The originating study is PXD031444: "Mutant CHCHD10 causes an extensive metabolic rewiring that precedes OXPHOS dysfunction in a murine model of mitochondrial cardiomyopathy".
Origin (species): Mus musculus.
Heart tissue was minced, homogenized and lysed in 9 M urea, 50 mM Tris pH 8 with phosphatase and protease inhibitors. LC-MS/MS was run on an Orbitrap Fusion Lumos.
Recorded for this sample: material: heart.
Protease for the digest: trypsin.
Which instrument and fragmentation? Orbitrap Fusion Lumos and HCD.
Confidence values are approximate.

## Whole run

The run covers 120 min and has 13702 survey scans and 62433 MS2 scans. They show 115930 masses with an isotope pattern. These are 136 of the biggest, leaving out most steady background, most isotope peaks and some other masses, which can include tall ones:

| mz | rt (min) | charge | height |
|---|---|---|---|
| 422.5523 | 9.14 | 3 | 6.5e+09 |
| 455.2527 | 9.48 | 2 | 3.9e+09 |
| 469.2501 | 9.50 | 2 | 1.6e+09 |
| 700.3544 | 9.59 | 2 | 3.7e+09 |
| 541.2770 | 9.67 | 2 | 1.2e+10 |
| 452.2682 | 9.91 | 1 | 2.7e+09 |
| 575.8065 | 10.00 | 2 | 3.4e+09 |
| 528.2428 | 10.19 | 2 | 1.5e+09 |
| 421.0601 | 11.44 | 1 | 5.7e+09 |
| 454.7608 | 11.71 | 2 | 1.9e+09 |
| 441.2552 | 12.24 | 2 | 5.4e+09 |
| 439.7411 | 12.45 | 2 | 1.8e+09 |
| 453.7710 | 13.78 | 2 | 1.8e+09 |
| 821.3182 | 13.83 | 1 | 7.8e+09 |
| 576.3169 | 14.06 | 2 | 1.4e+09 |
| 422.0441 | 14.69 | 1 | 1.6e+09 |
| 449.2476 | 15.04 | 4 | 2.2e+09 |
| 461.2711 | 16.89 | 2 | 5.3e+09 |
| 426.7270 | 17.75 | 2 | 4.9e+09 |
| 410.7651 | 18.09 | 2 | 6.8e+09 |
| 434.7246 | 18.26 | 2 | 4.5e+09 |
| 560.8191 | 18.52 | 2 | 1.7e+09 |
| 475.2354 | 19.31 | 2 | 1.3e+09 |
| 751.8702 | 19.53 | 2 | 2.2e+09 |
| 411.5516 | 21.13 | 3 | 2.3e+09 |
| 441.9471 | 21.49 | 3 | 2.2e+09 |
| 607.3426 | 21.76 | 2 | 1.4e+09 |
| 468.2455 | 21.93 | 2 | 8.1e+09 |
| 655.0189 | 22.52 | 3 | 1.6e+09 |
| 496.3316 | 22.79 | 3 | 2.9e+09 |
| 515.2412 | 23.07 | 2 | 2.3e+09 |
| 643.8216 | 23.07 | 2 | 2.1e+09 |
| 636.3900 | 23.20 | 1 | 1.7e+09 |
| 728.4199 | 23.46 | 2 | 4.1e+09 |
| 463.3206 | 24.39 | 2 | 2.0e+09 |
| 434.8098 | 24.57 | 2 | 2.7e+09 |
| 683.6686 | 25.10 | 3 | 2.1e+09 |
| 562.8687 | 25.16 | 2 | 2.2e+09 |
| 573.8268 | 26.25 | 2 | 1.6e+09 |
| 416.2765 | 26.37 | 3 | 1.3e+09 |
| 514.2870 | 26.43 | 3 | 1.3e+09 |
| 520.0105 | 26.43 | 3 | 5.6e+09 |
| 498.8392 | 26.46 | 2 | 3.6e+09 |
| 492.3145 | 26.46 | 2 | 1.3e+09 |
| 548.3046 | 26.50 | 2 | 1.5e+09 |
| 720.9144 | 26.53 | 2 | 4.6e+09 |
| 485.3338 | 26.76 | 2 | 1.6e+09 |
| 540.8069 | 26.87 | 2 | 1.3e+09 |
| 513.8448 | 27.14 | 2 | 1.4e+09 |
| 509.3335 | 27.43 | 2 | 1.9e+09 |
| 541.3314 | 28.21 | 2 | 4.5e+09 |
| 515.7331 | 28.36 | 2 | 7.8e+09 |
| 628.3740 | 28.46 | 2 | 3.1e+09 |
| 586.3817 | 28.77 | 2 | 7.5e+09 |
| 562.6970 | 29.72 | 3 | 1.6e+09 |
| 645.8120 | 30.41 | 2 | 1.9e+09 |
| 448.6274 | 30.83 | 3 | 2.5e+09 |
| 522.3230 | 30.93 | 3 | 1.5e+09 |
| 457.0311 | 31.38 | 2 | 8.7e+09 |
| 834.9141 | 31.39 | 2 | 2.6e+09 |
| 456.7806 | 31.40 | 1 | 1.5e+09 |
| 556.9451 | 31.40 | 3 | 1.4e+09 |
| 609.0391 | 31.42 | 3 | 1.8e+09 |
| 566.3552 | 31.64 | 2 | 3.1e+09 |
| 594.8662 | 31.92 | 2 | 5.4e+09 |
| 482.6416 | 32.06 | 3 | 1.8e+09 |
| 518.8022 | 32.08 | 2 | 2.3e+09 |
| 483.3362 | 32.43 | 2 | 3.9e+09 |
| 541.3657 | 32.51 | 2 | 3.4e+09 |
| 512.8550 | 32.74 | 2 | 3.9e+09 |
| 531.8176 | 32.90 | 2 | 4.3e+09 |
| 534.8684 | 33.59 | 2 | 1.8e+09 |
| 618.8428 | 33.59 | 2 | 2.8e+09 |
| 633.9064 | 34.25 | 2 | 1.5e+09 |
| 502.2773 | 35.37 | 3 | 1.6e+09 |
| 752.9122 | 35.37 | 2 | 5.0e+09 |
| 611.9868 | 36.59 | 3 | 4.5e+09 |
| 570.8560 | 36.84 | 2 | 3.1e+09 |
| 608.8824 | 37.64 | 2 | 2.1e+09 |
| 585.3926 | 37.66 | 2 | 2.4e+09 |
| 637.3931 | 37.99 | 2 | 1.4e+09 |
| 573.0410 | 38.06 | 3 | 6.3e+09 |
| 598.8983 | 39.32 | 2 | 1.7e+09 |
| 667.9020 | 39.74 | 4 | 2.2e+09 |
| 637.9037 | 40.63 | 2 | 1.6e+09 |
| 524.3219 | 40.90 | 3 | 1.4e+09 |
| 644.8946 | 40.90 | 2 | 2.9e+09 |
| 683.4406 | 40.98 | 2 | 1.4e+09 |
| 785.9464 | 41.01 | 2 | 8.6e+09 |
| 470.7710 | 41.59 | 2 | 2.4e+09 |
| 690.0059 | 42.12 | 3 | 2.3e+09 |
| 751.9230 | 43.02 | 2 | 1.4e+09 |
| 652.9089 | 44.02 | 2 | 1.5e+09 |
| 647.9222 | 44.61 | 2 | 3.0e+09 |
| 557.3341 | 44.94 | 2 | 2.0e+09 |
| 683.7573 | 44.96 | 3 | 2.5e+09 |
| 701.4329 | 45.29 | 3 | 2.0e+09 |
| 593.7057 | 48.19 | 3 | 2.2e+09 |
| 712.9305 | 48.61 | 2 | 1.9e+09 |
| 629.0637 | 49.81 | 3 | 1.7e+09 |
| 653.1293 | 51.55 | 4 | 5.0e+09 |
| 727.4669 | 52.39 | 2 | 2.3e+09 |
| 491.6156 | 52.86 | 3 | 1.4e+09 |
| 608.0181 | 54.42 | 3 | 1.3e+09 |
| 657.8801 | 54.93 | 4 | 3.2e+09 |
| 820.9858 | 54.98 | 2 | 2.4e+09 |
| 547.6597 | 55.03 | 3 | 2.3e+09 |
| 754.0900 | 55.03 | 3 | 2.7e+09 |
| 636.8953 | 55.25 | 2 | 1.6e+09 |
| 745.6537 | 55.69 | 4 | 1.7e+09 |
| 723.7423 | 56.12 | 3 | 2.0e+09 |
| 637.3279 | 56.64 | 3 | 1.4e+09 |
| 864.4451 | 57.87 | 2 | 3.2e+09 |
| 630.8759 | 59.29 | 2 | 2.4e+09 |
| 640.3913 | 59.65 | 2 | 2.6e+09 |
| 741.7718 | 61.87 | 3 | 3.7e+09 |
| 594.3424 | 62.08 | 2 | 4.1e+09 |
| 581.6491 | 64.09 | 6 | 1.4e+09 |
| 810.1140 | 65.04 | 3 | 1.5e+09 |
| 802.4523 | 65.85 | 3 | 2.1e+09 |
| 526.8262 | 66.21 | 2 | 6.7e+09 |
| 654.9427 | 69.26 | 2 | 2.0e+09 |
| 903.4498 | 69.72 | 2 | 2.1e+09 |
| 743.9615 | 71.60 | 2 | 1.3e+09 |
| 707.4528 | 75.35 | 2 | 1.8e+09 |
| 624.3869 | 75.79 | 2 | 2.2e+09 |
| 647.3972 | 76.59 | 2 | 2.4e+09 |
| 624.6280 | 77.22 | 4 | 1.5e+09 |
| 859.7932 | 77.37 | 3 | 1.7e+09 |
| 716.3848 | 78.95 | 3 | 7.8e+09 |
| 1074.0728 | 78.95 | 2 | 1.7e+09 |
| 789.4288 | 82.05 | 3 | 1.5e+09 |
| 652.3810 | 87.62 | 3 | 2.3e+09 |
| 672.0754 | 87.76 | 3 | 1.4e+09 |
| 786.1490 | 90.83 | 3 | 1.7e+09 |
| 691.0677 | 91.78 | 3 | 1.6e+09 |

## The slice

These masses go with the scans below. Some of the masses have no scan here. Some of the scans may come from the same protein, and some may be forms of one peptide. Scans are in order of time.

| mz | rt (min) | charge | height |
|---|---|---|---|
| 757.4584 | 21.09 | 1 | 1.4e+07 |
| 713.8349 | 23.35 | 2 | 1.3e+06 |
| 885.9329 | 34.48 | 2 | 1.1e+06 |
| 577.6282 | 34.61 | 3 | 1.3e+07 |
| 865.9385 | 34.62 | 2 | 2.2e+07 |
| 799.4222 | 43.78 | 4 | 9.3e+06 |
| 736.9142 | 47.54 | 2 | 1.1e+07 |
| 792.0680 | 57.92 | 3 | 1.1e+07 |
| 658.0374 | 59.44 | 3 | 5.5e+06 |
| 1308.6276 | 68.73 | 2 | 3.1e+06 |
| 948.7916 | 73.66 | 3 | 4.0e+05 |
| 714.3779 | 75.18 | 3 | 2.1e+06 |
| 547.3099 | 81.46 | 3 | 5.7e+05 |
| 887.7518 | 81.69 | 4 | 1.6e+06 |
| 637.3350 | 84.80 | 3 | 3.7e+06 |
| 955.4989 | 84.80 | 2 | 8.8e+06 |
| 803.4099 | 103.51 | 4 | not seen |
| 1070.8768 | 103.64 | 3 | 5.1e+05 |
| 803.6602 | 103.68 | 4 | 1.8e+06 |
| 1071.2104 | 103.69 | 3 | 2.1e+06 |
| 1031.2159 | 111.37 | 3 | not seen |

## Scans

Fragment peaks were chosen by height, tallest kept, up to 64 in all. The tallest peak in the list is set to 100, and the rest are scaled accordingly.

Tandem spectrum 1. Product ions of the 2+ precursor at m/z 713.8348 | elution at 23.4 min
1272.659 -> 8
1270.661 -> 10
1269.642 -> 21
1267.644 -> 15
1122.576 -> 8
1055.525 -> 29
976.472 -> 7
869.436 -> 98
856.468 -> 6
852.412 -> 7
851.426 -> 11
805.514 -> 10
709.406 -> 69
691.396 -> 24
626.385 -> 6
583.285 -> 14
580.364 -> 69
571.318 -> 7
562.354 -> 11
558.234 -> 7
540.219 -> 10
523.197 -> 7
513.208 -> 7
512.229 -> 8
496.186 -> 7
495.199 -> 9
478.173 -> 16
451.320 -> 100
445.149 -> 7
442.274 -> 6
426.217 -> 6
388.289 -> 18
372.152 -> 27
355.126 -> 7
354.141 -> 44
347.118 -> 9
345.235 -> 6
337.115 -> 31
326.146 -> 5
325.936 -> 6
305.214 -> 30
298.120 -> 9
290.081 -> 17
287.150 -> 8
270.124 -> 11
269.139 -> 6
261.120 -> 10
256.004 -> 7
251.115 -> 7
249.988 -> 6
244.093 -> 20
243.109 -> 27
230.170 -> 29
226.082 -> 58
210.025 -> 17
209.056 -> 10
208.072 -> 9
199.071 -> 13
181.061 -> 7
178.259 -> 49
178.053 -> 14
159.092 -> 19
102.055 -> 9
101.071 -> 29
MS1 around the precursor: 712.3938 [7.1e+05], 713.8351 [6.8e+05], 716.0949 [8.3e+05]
Peptide: ENQWC[Carbamidomethyl]EEK[TMTpro], confident, 99%
Matched peaks:
y1 +K[TMTpro]	451.320
y2 +E	580.364
y3 +E	709.406
y4 +C[Carbamidomethyl]	869.436
y5 +W	1055.525
b2 +EN	244.093
b3 +Q	372.152
b4 +W	558.234
y2-18	562.354
y3-18	691.396
y4-18	851.426
y4-17	852.412
y4-18^2	426.217
y6-18^2	583.285
b2-18	226.082
b3-18	354.141
b3-17	355.126
b4-18	540.219
a1	102.055
int(NQ)	243.109
int(C[Carbamidomethyl]E)	290.081
int(WC[Carbamidomethyl])	347.118
Q immonium	101.071
W immonium	159.092
intact tag	305.214

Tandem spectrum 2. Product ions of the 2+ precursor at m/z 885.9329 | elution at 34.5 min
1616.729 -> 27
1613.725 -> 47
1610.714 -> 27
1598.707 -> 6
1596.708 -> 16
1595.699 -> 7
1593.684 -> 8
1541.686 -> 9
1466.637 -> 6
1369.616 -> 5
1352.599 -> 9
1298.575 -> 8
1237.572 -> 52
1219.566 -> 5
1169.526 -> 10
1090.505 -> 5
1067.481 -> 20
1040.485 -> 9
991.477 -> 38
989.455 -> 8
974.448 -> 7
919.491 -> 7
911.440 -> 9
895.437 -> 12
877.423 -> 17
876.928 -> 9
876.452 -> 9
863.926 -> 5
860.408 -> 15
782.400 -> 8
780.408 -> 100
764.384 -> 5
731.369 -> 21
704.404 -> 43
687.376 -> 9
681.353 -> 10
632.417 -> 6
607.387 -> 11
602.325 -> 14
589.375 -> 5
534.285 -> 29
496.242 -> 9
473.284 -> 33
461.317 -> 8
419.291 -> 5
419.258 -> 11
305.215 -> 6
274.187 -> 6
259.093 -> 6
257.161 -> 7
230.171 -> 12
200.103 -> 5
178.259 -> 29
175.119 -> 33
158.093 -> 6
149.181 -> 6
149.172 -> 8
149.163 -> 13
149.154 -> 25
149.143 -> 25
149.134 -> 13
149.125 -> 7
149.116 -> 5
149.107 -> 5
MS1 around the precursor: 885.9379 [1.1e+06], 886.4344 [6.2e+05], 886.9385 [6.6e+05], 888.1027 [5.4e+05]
Peptide: [TMTpro]-NDFTEEEEAQVR, confident, 99%
Matched peaks:
y1 +R	175.119
y2 +V	274.187
y4 +AQ	473.284
y5 +E	602.325
y6 +E	731.369
y7 +E	860.408
y8 +E	989.455
y9 +T	1090.505
y10 +F	1237.572
y11 +D	1352.599
b1 +[TMTpro]-N	419.258
b2 +D	534.285
b3 +F	681.353
b4 +T	782.400
b5 +E	911.440
b6 +E	1040.485
b7 +E	1169.526
b8 +E	1298.575
b9 +A	1369.616
y1-17	158.093
y2-17	257.161
y10-18	1219.566
b4-18	764.384
precursor-18^2	876.928
intact tag	305.215
precursor-18^2 iso1	877.423

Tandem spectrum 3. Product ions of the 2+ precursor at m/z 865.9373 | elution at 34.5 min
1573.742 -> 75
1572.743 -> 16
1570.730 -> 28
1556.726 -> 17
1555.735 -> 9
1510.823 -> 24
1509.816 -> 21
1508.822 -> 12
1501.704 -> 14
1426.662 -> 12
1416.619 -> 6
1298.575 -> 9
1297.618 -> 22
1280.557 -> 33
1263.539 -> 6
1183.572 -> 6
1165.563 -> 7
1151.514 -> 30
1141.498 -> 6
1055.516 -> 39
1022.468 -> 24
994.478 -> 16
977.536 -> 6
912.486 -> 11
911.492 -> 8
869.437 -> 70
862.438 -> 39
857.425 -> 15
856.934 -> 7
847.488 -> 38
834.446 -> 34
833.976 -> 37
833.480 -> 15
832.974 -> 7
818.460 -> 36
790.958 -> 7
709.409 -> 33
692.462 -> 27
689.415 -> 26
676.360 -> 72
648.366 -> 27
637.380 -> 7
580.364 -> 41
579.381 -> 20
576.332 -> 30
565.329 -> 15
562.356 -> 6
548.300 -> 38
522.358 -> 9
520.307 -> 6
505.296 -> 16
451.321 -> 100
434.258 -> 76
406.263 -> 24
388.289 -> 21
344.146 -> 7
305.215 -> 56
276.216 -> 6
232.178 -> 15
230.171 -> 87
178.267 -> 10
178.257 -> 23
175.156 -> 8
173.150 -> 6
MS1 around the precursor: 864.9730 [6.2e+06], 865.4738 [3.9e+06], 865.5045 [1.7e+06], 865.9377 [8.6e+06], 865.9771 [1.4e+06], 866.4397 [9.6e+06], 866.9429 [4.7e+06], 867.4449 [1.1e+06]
Relative to scan 1, this peptide measures about 304.21 Da heavier. Shared peaks include scan 1's y1, y2, y3, y4 and y5. Shifted by that mass: that scan's b2 to 548.300, b3 to 676.360, b4 to 862.438.
Peptide: [TMTpro]-ENQWC[Carbamidomethyl]EEK[TMTpro], confident, 99%
Matched peaks:
y1 +K[TMTpro]	451.321
y2 +E	580.364
y3 +E	709.409
y4 +C[Carbamidomethyl]	869.437
y5 +W	1055.516
y6 +Q	1183.572
y7 +N	1297.618
b1 +[TMTpro]-E	434.258
b2 +N	548.300
b3 +Q	676.360
b4 +W	862.438
b5 +C[Carbamidomethyl]	1022.468
b6 +E	1151.514
b7 +E	1280.557
y2-18	562.356
y6-18	1165.563
b7-17	1263.539
a1	406.263
a2	520.307
a3	648.366
a4	834.446
a5	994.478
precursor-18^2	856.934
precursor-17^2	857.425
intact tag	305.215

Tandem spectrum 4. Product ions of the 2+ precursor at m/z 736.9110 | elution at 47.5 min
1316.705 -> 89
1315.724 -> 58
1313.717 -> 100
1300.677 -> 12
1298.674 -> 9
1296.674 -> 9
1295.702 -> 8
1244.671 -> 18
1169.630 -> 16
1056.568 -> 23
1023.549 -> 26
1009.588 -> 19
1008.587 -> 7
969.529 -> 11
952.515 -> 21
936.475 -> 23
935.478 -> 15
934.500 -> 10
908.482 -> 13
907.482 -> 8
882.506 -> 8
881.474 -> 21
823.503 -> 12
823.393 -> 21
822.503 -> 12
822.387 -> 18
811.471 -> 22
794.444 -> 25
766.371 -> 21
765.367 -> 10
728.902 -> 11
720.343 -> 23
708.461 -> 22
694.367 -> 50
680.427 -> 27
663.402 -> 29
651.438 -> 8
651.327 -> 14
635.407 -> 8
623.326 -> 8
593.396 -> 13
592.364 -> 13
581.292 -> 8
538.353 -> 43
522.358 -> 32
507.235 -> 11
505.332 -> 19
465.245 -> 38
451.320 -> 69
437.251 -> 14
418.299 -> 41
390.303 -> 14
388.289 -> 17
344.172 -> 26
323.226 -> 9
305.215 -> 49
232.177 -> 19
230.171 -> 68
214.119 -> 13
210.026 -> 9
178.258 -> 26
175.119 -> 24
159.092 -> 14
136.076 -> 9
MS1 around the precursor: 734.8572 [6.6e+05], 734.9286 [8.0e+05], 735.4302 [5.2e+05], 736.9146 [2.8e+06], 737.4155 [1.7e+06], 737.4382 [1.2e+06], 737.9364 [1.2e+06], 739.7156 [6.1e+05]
Peptide: [TMTpro]-C[Carbamidomethyl]WNGISK[TMTpro], confident, 99%
Matched peaks:
y1 +K[TMTpro]	451.320
y2 +S	538.353
y3 +I	651.438
y4 +G	708.461
y5 +N	822.503
y6 +W	1008.587
b1 +[TMTpro]-C[Carbamidomethyl]	465.245
b2 +W	651.327
b3 +N	765.367
b4 +G	822.387
b5 +I	935.478
a1	437.251
a2	623.326
a5	907.482
W immonium	159.092
intact tag	305.215
y5 iso1	823.503
Likely interfering peptide: [TMTpro]-LSSAMSAAK[TMTpro]/2 at m/z 737.43, with b2 505.332, y2 522.358, b3 592.364, y3 593.396, b4 663.402, y4 680.427, b5 794.444, y5 811.471, b6 881.474, y6 882.506, b7 952.515, b8 1023.549, y8 1056.568

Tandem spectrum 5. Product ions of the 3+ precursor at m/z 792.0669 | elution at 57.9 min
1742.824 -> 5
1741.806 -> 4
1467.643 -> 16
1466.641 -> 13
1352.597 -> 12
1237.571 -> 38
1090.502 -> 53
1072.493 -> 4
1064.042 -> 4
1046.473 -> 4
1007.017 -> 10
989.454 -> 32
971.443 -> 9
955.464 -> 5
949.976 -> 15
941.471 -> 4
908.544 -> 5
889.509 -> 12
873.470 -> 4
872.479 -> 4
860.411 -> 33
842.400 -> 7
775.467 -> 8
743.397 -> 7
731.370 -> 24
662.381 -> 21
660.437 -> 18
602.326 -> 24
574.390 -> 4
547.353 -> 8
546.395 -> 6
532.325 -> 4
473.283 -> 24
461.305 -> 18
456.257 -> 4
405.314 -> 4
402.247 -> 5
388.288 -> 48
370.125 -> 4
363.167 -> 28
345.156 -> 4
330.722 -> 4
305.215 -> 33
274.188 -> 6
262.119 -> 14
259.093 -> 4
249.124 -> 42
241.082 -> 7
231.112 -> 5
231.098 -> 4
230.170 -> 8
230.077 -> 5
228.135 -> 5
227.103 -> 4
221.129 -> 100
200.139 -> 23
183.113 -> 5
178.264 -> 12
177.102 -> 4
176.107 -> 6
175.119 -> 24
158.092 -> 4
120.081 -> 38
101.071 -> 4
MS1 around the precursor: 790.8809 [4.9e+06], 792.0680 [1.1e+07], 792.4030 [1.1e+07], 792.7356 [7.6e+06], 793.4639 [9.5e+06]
Against scan 2, the neutral mass is about 603.33 Da heavier. Recurring here: that scan's y4, y5, y6, y7, y8, y9, y10 and y11.
Peptide: TFNIK[TMTpro]NDFTEEEEAQVR, confident, 99%
Matched peaks:
y1 +R	175.119
y2 +V	274.188
y3 +Q	402.247
y4 +A	473.283
y5 +E	602.326
y6 +E	731.370
y7 +E	860.411
y8 +E	989.454
y9 +T	1090.502
y10 +F	1237.571
y11 +D	1352.597
y12 +N	1466.641
y13^2 +K[TMTpro]	949.976
b2 +TF	249.124
b3 +N	363.167
y1-17	158.092
y4-17	456.257
y7-18	842.400
y8-18	971.443
y9-18	1072.493
b2-18	231.112
b3-18	345.156
a2	221.129
int(NI-28)	200.139
int(NI)	228.135
int(ND)	230.077
int(TE)	231.098
int(EE-18)	241.082
int(EE)	259.093
int(FN)	262.119
int(IK[TMTpro])	546.395
int(K[TMTpro]N)	547.353
int(NIK[TMTpro])	660.437
int(K[TMTpro]ND)	662.381
int(IK[TMTpro]ND)	775.467
Q immonium	101.071
F immonium	120.081
intact tag	305.215
y12 iso1	1467.643

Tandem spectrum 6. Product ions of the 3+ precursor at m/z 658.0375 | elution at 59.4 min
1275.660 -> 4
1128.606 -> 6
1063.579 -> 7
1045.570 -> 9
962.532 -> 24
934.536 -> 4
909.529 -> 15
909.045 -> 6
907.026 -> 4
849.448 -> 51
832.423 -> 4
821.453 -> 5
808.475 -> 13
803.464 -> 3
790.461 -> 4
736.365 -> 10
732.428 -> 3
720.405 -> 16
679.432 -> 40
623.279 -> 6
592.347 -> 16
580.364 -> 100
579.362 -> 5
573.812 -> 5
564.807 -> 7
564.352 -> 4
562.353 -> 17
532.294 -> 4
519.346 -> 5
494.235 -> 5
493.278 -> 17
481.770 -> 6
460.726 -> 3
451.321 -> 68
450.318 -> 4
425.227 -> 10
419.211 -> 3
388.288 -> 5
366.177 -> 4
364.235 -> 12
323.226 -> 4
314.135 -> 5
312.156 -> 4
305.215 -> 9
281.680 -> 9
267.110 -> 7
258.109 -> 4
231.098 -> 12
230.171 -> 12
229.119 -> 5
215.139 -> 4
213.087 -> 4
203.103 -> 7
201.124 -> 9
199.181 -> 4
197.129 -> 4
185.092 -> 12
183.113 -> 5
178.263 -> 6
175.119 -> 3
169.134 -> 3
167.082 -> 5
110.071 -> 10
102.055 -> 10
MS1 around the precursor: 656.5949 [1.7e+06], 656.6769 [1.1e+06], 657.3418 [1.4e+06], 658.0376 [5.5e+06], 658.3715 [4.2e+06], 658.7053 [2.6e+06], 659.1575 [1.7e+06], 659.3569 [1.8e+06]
Peptide: [TMTpro]-LHHELETVEEK[TMTpro], probable, 90%
Matched peaks:
y1 +K[TMTpro]	451.321
y2 +E	580.364
y4 +VE	808.475
y5 +T	909.529
b4	821.453
b5 +L	934.536
b6 +E	1063.579
b6^2	532.294
y2-18	562.353
y2-18^2	281.680
y4-18	790.461
b4-18	803.464
b6-18	1045.570
b7-18^2	573.812
E immonium	102.055
H immonium	110.071
intact tag	305.215

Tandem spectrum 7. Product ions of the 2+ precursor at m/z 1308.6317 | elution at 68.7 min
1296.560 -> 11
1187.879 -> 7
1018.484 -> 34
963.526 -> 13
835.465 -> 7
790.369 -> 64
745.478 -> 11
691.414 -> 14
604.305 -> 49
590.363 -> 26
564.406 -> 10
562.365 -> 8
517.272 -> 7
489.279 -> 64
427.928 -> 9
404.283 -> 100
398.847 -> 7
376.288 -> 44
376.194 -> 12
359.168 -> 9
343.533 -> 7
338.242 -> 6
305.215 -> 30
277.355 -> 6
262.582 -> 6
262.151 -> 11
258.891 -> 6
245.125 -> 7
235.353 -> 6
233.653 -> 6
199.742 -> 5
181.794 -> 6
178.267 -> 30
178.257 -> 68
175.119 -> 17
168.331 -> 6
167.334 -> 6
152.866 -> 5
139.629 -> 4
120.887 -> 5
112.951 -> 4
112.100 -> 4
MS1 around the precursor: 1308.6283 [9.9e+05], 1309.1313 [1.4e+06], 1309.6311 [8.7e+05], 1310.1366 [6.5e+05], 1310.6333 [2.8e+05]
Peptide: [TMTpro]-VWTSGQVEEYDLDADDINSR, confident, 99%
Matched peaks:
y1 +R	175.119
y2 +S	262.151
y3 +N	376.194
y4 +I	489.279
y5 +D	604.305
y7 +AD	790.369
y9 +LD	1018.484
y11 +YD	1296.560
b1 +[TMTpro]-V	404.283
b2 +W	590.363
b3 +T	691.414
b5 +SG	835.465
b6 +Q	963.526
y2-17	245.125
y3-17	359.168
a1	376.288
a2	562.365
intact tag	305.215

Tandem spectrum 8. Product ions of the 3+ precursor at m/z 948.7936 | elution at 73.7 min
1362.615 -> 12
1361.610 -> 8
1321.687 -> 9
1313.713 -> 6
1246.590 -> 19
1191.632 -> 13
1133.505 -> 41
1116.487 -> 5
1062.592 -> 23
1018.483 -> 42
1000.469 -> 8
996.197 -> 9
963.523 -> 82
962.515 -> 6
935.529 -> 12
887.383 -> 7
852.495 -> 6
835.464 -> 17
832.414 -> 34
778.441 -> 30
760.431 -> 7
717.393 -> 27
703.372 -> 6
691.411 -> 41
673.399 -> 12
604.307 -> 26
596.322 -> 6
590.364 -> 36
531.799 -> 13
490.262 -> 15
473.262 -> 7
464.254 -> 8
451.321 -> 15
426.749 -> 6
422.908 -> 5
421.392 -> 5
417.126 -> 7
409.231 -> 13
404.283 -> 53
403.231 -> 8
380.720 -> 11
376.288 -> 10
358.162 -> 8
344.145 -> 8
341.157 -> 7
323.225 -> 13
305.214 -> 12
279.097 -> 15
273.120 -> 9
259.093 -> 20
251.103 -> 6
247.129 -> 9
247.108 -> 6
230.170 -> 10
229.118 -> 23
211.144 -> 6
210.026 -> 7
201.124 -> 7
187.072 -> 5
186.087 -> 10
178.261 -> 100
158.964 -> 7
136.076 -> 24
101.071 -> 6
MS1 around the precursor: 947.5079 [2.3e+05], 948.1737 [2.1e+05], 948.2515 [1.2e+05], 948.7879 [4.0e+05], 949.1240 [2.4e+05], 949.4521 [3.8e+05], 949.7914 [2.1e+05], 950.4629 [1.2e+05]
Compared with scan 7, the neutral mass is about 228.11 Da heavier. Shared peaks include that scan's b1, b2, b3, b5 and b6. Moved by the same mass: scan 7's y1 to 403.231 (y3 here), y2 to 490.262 (y4 here), y3 to 604.307 (y5 here), y4 to 717.393 (y6 here), y5 to 832.414 (y7 here).
Peptide: [TMTpro]-VWTSGQVEEYDLDADDINSRVE, confident, 99%
Matched peaks:
y2 +VE	247.129
y3 +R	403.231
y4 +S	490.262
y5 +N	604.307
y6 +I	717.393
y7 +D	832.414
y9 +AD	1018.483
y10 +D	1133.505
y11 +L	1246.590
y12 +D	1361.610
b1 +[TMTpro]-V	404.283
b2 +W	590.364
b3 +T	691.411
b4 +S	778.441
b5 +G	835.464
b6 +Q	963.523
b7 +V	1062.592
b8 +E	1191.632
y2-18	229.118
y9-18	1000.469
y10-17	1116.487
b3-18	673.399
b4-18	760.431
a1	376.288
a6	935.529
int(GQ)	186.087
int(DA)	187.072
int(YD-28)	251.103
int(EE)	259.093
int(SGQ)	273.120
int(YD)	279.097
int(DLD)	344.145
int(VEE)	358.162
int(DADD)	417.126
Q immonium	101.071
Y immonium	136.076
intact tag	305.214
y12 iso1	1362.615

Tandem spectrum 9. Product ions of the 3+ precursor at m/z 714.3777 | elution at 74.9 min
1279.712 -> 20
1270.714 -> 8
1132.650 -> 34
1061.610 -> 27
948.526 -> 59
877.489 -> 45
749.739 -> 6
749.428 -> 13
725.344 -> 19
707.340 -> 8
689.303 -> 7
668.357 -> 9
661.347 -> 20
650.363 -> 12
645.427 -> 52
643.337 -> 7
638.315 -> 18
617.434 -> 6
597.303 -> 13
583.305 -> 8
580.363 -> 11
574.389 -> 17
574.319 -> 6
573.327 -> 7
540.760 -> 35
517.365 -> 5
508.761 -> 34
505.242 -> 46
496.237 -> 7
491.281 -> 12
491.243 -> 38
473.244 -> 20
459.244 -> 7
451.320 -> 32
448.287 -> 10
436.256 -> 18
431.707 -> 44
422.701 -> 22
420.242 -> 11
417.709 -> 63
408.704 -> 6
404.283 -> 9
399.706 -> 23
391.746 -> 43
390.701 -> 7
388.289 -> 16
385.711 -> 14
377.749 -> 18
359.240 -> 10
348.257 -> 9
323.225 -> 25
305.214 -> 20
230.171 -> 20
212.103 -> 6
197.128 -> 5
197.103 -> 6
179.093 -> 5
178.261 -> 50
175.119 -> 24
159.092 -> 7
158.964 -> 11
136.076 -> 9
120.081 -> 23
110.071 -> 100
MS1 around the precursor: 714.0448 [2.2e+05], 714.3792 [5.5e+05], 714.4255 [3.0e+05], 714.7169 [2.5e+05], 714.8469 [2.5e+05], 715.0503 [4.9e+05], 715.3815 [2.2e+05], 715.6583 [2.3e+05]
Peptide: [TMTpro]-DAM[Oxidation]SHFAIAGAVTGGLFR, confident, 99%
Matched peaks:
y1 +R	175.119
y6	650.363
y7 +V	749.428
y9 +GA	877.489
y10 +A	948.526
y11 +I	1061.610
y12 +A	1132.650
y13 +F	1279.712
b1 +[TMTpro]-D	420.242
b2 +A	491.281
b3 +M[Oxidation]	638.315
b4 +S	725.344
b5^2 +H	431.707
b6^2 +F	505.242
b7^2 +A	540.760
b8^2 +I	597.303
b3-64	574.319
b4-64	661.347
b4-18	707.340
b5-18^2	422.701
b6-18^2	496.237
H immonium	110.071
F immonium	120.081
intact tag	305.214

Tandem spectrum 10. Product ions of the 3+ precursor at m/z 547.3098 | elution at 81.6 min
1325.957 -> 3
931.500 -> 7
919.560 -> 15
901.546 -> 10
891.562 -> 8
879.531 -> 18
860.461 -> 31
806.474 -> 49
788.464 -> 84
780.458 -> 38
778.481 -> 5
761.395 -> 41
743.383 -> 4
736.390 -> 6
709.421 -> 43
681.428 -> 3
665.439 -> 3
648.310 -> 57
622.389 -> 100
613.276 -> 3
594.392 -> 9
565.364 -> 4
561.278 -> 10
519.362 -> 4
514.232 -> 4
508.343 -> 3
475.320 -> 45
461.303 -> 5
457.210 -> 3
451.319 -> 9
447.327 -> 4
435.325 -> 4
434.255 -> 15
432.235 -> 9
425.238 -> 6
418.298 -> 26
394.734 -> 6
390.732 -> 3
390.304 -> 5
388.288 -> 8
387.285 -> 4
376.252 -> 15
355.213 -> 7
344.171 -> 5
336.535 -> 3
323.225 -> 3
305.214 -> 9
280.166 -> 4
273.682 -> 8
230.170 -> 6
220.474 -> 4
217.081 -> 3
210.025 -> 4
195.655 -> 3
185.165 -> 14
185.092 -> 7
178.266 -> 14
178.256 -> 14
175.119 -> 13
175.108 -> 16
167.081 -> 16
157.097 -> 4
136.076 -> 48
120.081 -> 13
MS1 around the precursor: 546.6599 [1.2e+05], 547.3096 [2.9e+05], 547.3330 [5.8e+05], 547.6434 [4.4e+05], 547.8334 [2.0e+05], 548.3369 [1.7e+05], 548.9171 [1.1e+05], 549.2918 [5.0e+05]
Peptide: [TMTpro]-LQYAVISEAWR, confident, 99%
Matched peaks:
y1 +R	175.119
y3 +AW	432.235
y4 +E	561.278
y5 +S	648.310
y6 +I	761.395
y7 +V	860.461
y8 +A	931.500
b1 +[TMTpro]-L	418.298
b3 +QY	709.421
b4 +A	780.458
b5 +V	879.531
y2-17	344.171
y6-18	743.383
a1	390.304
a3	681.428
Y immonium	136.076
intact tag	305.214

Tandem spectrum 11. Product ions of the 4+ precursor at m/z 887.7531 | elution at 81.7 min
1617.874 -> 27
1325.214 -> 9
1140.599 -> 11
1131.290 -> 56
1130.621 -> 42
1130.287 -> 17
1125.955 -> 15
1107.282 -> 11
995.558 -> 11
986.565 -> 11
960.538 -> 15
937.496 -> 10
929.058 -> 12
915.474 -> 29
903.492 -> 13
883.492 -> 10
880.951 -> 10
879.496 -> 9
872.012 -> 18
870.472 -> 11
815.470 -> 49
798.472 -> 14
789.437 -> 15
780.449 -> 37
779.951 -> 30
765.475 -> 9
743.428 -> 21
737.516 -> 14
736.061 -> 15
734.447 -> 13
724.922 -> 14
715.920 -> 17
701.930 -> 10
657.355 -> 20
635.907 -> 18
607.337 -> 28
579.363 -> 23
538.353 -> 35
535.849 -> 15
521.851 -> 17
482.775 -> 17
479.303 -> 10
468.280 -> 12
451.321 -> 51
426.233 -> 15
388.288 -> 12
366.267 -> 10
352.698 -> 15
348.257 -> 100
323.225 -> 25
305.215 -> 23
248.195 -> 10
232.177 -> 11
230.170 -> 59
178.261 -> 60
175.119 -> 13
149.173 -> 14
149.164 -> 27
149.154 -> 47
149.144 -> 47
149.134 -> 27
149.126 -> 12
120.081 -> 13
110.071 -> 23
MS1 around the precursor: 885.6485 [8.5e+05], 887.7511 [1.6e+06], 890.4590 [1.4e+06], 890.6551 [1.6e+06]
Peptide: [TMTpro]-K[TMTpro]YGISLC[Carbamidomethyl]QAILDETK[TMTpro]GDYEK[TMTpro], confident, 99%
Matched peaks:
y1 +K[TMTpro]	451.321
y3 +YE	743.428
y5 +GD	915.474
y7^2 +TK[TMTpro]	724.922
y8^2 +E	789.437
y10^2 +LD	903.492
y12^2 +AI	995.558
b1 +[TMTpro]-K[TMTpro]	737.516
b3^2 +YG	479.303
b4^2 +I	535.849
b5^2 +S	579.363
b6^2 +L	635.907
b7^2 +C[Carbamidomethyl]	715.920
b8^2 +Q	779.951
b9^2 +A	815.470
b10^2 +I	872.012
intact tag	305.215
b8^2 iso1	780.449

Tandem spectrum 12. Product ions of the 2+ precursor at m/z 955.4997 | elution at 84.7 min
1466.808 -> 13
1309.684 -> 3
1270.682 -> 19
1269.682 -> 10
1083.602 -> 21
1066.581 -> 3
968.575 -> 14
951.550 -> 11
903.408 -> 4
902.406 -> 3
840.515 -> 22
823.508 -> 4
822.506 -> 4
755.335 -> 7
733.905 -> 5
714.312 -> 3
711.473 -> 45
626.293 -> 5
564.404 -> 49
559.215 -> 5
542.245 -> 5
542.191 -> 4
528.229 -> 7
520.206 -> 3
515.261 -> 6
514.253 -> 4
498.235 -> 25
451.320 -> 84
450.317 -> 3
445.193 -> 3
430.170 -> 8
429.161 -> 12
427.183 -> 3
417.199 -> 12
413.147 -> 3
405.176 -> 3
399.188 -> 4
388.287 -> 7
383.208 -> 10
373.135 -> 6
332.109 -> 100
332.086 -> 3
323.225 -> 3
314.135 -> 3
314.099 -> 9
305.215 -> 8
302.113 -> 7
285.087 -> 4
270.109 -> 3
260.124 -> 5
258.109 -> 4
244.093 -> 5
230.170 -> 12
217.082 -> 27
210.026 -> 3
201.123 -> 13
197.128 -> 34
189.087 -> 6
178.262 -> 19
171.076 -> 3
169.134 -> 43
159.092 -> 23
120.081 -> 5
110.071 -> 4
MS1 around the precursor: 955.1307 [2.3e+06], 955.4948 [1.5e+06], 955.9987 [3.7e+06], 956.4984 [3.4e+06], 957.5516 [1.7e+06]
Peptide: TDDIPVWDQEFLK[TMTpro], confident, 99%
Matched peaks:
y1 +K[TMTpro]	451.320
y2 +L	564.404
y3 +F	711.473
y4 +E	840.515
y5 +Q	968.575
y6 +D	1083.602
y7 +W	1269.682
b2 +TD	217.082
b3 +D	332.109
b4 +I	445.193
b5 +P	542.245
y4-18	822.506
y5-17	951.550
y6-17	1066.581
b3-18	314.099
b4-18	427.183
a2	189.087
a4	417.199
a5	514.253
int(PV-28)	169.134
int(PV)	197.128
int(DQ)	244.093
int(QE)	258.109
int(WD)	302.113
int(DQE)	373.135
int(PVW)	383.208
int(QEF)	405.176
int(WDQ)	430.170
int(PVWD)	498.235
int(DQEF)	520.206
int(WDQE)	559.215
int(PVWDQ)	626.293
int(PVWDQE)	755.335
F immonium	120.081
W immonium	159.092
intact tag	305.215
y4-18 iso1	823.508

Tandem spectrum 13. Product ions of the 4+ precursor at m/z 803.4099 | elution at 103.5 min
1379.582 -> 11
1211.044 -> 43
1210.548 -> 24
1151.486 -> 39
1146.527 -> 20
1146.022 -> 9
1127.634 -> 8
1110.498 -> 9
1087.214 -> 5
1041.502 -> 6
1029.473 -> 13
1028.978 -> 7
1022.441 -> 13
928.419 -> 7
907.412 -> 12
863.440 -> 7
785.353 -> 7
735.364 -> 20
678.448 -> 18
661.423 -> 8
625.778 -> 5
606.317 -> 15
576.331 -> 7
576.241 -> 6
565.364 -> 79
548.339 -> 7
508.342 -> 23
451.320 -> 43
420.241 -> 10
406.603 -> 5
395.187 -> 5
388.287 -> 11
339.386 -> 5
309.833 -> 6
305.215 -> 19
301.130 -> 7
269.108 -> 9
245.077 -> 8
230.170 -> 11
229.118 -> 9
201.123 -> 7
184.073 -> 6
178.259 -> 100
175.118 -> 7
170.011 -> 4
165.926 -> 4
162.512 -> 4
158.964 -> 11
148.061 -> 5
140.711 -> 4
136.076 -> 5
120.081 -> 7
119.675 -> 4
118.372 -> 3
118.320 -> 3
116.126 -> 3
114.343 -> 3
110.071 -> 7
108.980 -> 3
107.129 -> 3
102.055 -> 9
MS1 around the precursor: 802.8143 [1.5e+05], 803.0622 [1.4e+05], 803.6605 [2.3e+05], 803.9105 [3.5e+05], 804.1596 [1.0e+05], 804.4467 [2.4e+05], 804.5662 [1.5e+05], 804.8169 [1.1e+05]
Peptide: [TMTpro]-DWEGDDEVELAQVEHYAELLNK[TMTpro], confident, 99%
Matched peaks:
y1 +K[TMTpro]	451.320
y2 +N	565.364
y3 +L	678.448
b1 +[TMTpro]-D	420.241
b2 +W	606.317
b3 +E	735.364
b5 +GD	907.412
b6 +D	1022.441
b7 +E	1151.486
b9 +VE	1379.582
b15^2	1028.978
b16^2 +Y	1110.498
b17^2 +A	1146.022
b18^2 +E	1210.548
y2-17	548.339
y3-17	661.423
int(EV-28)	201.123
int(EV)	229.118
int(DE)	245.077
int(HY)	301.130
E immonium	102.055
H immonium	110.071
Y immonium	136.076
intact tag	305.215
b15^2 iso1	1029.473
b17^2 iso1	1146.527
b18^2 iso1	1211.044

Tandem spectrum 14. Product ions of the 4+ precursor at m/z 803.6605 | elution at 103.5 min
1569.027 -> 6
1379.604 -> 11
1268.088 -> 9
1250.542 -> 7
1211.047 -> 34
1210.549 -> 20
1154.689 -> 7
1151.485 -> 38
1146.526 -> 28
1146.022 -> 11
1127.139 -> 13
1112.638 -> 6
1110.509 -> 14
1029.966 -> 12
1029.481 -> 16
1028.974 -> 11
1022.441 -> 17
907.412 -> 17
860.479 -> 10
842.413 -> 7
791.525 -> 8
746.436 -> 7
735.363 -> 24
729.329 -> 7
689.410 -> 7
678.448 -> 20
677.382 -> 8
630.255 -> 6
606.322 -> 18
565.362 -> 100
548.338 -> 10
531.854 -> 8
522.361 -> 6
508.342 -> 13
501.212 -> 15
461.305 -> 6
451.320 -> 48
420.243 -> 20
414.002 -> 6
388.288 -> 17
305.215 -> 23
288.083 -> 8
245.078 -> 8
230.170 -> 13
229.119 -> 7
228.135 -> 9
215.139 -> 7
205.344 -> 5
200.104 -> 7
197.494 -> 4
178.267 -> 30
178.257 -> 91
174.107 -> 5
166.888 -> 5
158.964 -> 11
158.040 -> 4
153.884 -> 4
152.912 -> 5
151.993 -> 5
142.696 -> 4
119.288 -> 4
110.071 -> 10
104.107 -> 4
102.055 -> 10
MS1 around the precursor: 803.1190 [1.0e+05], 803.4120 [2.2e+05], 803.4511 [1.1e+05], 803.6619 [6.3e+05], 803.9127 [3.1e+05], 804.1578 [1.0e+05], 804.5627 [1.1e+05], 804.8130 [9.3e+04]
Peptide: [TMTpro]-DWEGDDEVELAQVEHYAELLNK[TMTpro] at M+1, confident, 99%
Matched peaks:
y1 +K[TMTpro]	451.320
y2 +N	565.362
y3 +L	678.448
y4 +L	791.525
b1 +[TMTpro]-D	420.243
b2 +W	606.322
b3 +E	735.363
b5 +GD	907.412
b6 +D	1022.441
b7 +E	1151.485
b8 +V	1250.542
b9 +E	1379.604
b15^2	1028.974
b16^2 +Y	1110.509
b17^2 +A	1146.022
b18^2 +E	1210.549
y2-17	548.338
int(AQ)	200.104
int(QV)	228.135
int(EV)	229.119
int(DE)	245.078
int(GDD)	288.083
int(EHYA)	501.212
E immonium	102.055
H immonium	110.071
intact tag	305.215
b15^2 iso1	1029.481
b17^2 iso1	1146.526
b18^2 iso1	1211.047

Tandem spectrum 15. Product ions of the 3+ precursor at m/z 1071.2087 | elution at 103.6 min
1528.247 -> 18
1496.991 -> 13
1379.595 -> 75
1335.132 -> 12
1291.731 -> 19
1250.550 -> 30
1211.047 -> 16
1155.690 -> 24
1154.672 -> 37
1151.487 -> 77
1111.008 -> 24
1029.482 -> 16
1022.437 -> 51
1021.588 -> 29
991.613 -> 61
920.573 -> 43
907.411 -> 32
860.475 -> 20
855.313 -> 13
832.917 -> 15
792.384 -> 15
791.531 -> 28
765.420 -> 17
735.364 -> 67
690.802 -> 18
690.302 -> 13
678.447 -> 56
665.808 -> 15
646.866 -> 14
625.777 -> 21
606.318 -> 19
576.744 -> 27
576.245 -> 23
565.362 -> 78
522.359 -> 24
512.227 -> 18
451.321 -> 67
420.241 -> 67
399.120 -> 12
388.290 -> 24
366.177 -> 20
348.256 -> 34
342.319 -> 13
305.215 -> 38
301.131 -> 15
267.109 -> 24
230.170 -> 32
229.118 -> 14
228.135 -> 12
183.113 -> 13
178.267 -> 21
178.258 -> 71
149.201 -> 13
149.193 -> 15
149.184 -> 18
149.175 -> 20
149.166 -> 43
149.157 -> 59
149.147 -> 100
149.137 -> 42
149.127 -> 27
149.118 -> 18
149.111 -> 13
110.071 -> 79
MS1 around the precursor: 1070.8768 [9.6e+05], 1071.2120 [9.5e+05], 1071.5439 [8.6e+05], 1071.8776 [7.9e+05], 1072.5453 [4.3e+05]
Relative to scan 13, the neutral mass is about 0.99 Da heavier. The peaks in common include scan 13's b3, b5, b6, b7, b9, y1, y2 and y3. Moved by the same mass, divided by the ion's charge: scan 13's b16^2 to 1111.008, b18^2 to 1211.047.
Peptide: [TMTpro]-DWEGDDEVELAQ[Deamidated]VEHYAELLNK[TMTpro], possible, 50% / [TMTpro]-DWEGDDEVELAQVEHYAELLNK[TMTpro] at M+1, possible, 40%
Matched peaks, taking the likeliest candidate:
y1 +K[TMTpro]	451.321
y2 +N	565.362
y3 +L	678.447
y4 +L	791.531
y5 +E	920.573
y6 +A	991.613
y7 +Y	1154.672
y8 +H	1291.731
y12^2	860.475
b1 +[TMTpro]-D	420.241
b2 +W	606.318
b3 +E	735.364
b4 +G	792.384
b5 +D	907.411
b6 +D	1022.437
b7 +E	1151.487
b8 +V	1250.550
b9 +E	1379.595
b16^2	1111.008
b18^2 +AE	1211.047
int(LN)	228.135
int(EV)	229.118
int(EH)	267.109
int(HY)	301.131
int(VEH)	366.177
H immonium	110.071
intact tag	305.215

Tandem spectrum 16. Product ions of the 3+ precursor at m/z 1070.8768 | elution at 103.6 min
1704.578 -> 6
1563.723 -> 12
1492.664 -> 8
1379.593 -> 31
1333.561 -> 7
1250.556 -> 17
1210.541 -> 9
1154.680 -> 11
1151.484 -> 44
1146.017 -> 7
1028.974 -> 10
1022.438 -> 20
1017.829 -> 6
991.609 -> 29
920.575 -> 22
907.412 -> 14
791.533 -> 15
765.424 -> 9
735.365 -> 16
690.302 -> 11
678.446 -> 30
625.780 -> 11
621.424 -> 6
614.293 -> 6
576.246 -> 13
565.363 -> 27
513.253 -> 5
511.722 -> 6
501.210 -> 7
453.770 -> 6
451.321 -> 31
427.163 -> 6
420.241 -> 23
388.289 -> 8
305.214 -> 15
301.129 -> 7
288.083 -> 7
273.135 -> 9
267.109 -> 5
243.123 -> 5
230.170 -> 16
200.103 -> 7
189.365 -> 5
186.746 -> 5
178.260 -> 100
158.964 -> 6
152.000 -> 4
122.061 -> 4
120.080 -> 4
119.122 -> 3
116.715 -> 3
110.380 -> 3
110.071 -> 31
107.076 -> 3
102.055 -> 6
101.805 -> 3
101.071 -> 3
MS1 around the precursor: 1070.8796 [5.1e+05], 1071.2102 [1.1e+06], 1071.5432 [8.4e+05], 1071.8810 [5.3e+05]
Same neutral mass as scan 13, at another charge and at about the same time. Recurring here: that scan's b7, b9, b15^2, b17^2, b18^2, y1, y2 and y3.
Peptide: [TMTpro]-DWEGDDEVELAQVEHYAELLNK[TMTpro], confident, 99%
Matched peaks:
y1 +K[TMTpro]	451.321
y2 +N	565.363
y3 +L	678.446
y4 +L	791.533
y5 +E	920.575
y6 +A	991.609
y7 +Y	1154.680
b1 +[TMTpro]-D	420.241
b3 +WE	735.365
b5 +GD	907.412
b6 +D	1022.438
b7 +E	1151.484
b8 +V	1250.556
b9 +E	1379.593
b10 +L	1492.664
b11 +A	1563.723
b15^2	1028.974
b17^2 +YA	1146.017
b18^2 +E	1210.541
int(AQ)	200.103
int(EH)	267.109
int(HY-28)	273.135
int(GDD)	288.083
int(HY)	301.129
int(EHYA)	501.210
Q immonium	101.071
E immonium	102.055
H immonium	110.071
intact tag	305.214

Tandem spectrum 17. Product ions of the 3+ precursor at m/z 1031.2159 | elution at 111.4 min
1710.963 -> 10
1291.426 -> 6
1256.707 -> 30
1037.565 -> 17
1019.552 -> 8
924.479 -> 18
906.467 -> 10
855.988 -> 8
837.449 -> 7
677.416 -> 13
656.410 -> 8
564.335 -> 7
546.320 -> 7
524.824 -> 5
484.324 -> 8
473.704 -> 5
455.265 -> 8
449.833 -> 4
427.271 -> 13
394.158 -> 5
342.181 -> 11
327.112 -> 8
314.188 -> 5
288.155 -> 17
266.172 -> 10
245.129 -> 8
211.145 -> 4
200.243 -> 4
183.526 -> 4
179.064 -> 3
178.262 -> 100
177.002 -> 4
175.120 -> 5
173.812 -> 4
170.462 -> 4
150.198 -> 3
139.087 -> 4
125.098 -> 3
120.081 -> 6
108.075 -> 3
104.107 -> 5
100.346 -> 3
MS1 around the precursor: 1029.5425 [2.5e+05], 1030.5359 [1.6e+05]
Peptide: [TMTpro]-SATLC[Carbamidomethyl]SLPSC[Carbamidomethyl]PPFIPLNFEATPIVR, probable, 90%
Matched peaks:
y1 +R	175.120
y4 +PIV	484.324
y6 +AT	656.410
y11	1256.707
y15	1710.963
y15^2	855.988
b3 +[TMTpro]-SAT	564.335
b4 +L	677.416
b5 +C[Carbamidomethyl]	837.449
b6 +S	924.479
b7 +L	1037.565
b3-18	546.320
b6-18	906.467
b7-18	1019.552
int(PPF)	342.181
int(PPFI)	455.265
F immonium	120.081

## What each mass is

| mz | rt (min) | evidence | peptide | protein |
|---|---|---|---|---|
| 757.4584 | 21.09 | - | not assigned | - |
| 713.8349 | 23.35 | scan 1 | ENQWC[Carbamidomethyl]EEK[TMTpro] | Skp1 |
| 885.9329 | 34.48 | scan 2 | [TMTpro]-NDFTEEEEAQVR | Skp1 |
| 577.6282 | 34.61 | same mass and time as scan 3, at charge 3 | [TMTpro]-ENQWC[Carbamidomethyl]EEK[TMTpro] | Skp1 |
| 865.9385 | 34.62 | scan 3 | [TMTpro]-ENQWC[Carbamidomethyl]EEK[TMTpro] | Skp1 |
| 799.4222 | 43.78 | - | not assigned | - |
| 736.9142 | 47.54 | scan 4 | [TMTpro]-C[Carbamidomethyl]WNGISK[TMTpro] | Gpc1 |
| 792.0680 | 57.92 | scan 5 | TFNIK[TMTpro]NDFTEEEEAQVR | Skp1 |
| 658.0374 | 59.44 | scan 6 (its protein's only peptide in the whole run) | [TMTpro]-LHHELETVEEK[TMTpro] | Mtcl1 (rests on one peptide) |
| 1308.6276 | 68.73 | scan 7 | [TMTpro]-VWTSGQVEEYDLDADDINSR | Aqp1 |
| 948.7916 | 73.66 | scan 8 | [TMTpro]-VWTSGQVEEYDLDADDINSRVE | Aqp1 |
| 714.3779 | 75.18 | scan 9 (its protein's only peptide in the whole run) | [TMTpro]-DAM[Oxidation]SHFAIAGAVTGGLFR | Timmdc1 (rests on one peptide) |
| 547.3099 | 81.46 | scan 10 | [TMTpro]-LQYAVISEAWR | Cryl1 |
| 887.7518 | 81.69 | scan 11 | [TMTpro]-K[TMTpro]YGISLC[Carbamidomethyl]QAILDETK[TMTpro]GDYEK[TMTpro] | Anxa1 |
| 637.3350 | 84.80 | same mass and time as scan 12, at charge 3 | TDDIPVWDQEFLK[TMTpro] | Skp1 |
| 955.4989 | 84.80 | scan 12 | TDDIPVWDQEFLK[TMTpro] | Skp1 |
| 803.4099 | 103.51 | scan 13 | [TMTpro]-DWEGDDEVELAQVEHYAELLNK[TMTpro] | Alanyl-tRNA editing protein Aarsd1 (A2A4P4) |
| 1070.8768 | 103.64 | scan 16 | [TMTpro]-DWEGDDEVELAQVEHYAELLNK[TMTpro] | Alanyl-tRNA editing protein Aarsd1 (A2A4P4) |
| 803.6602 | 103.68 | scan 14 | [TMTpro]-DWEGDDEVELAQVEHYAELLNK[TMTpro] at M+1 | Alanyl-tRNA editing protein Aarsd1 (A2A4P4) |
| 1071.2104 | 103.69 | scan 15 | [TMTpro]-DWEGDDEVELAQ[Deamidated]VEHYAELLNK[TMTpro] (uncertain) | Alanyl-tRNA editing protein Aarsd1 (A2A4P4) |
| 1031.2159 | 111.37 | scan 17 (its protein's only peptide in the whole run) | [TMTpro]-SATLC[Carbamidomethyl]SLPSC[Carbamidomethyl]PPFIPLNFEATPIVR | Efl1 (rests on one peptide) |

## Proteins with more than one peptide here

- Scans 1, 2, 3, 5 and 12: 4 peptides of S-phase kinase-associated protein 1 (Skp1, Q9WTX5). These scans cover residues 82-94, 138-154 and 156-163 of its 163 residues.
- Scans 7 and 8: 2 peptides of Aquaporin-1 (Aqp1, Q02013). These scans cover residues 244-265 of its 269 residues.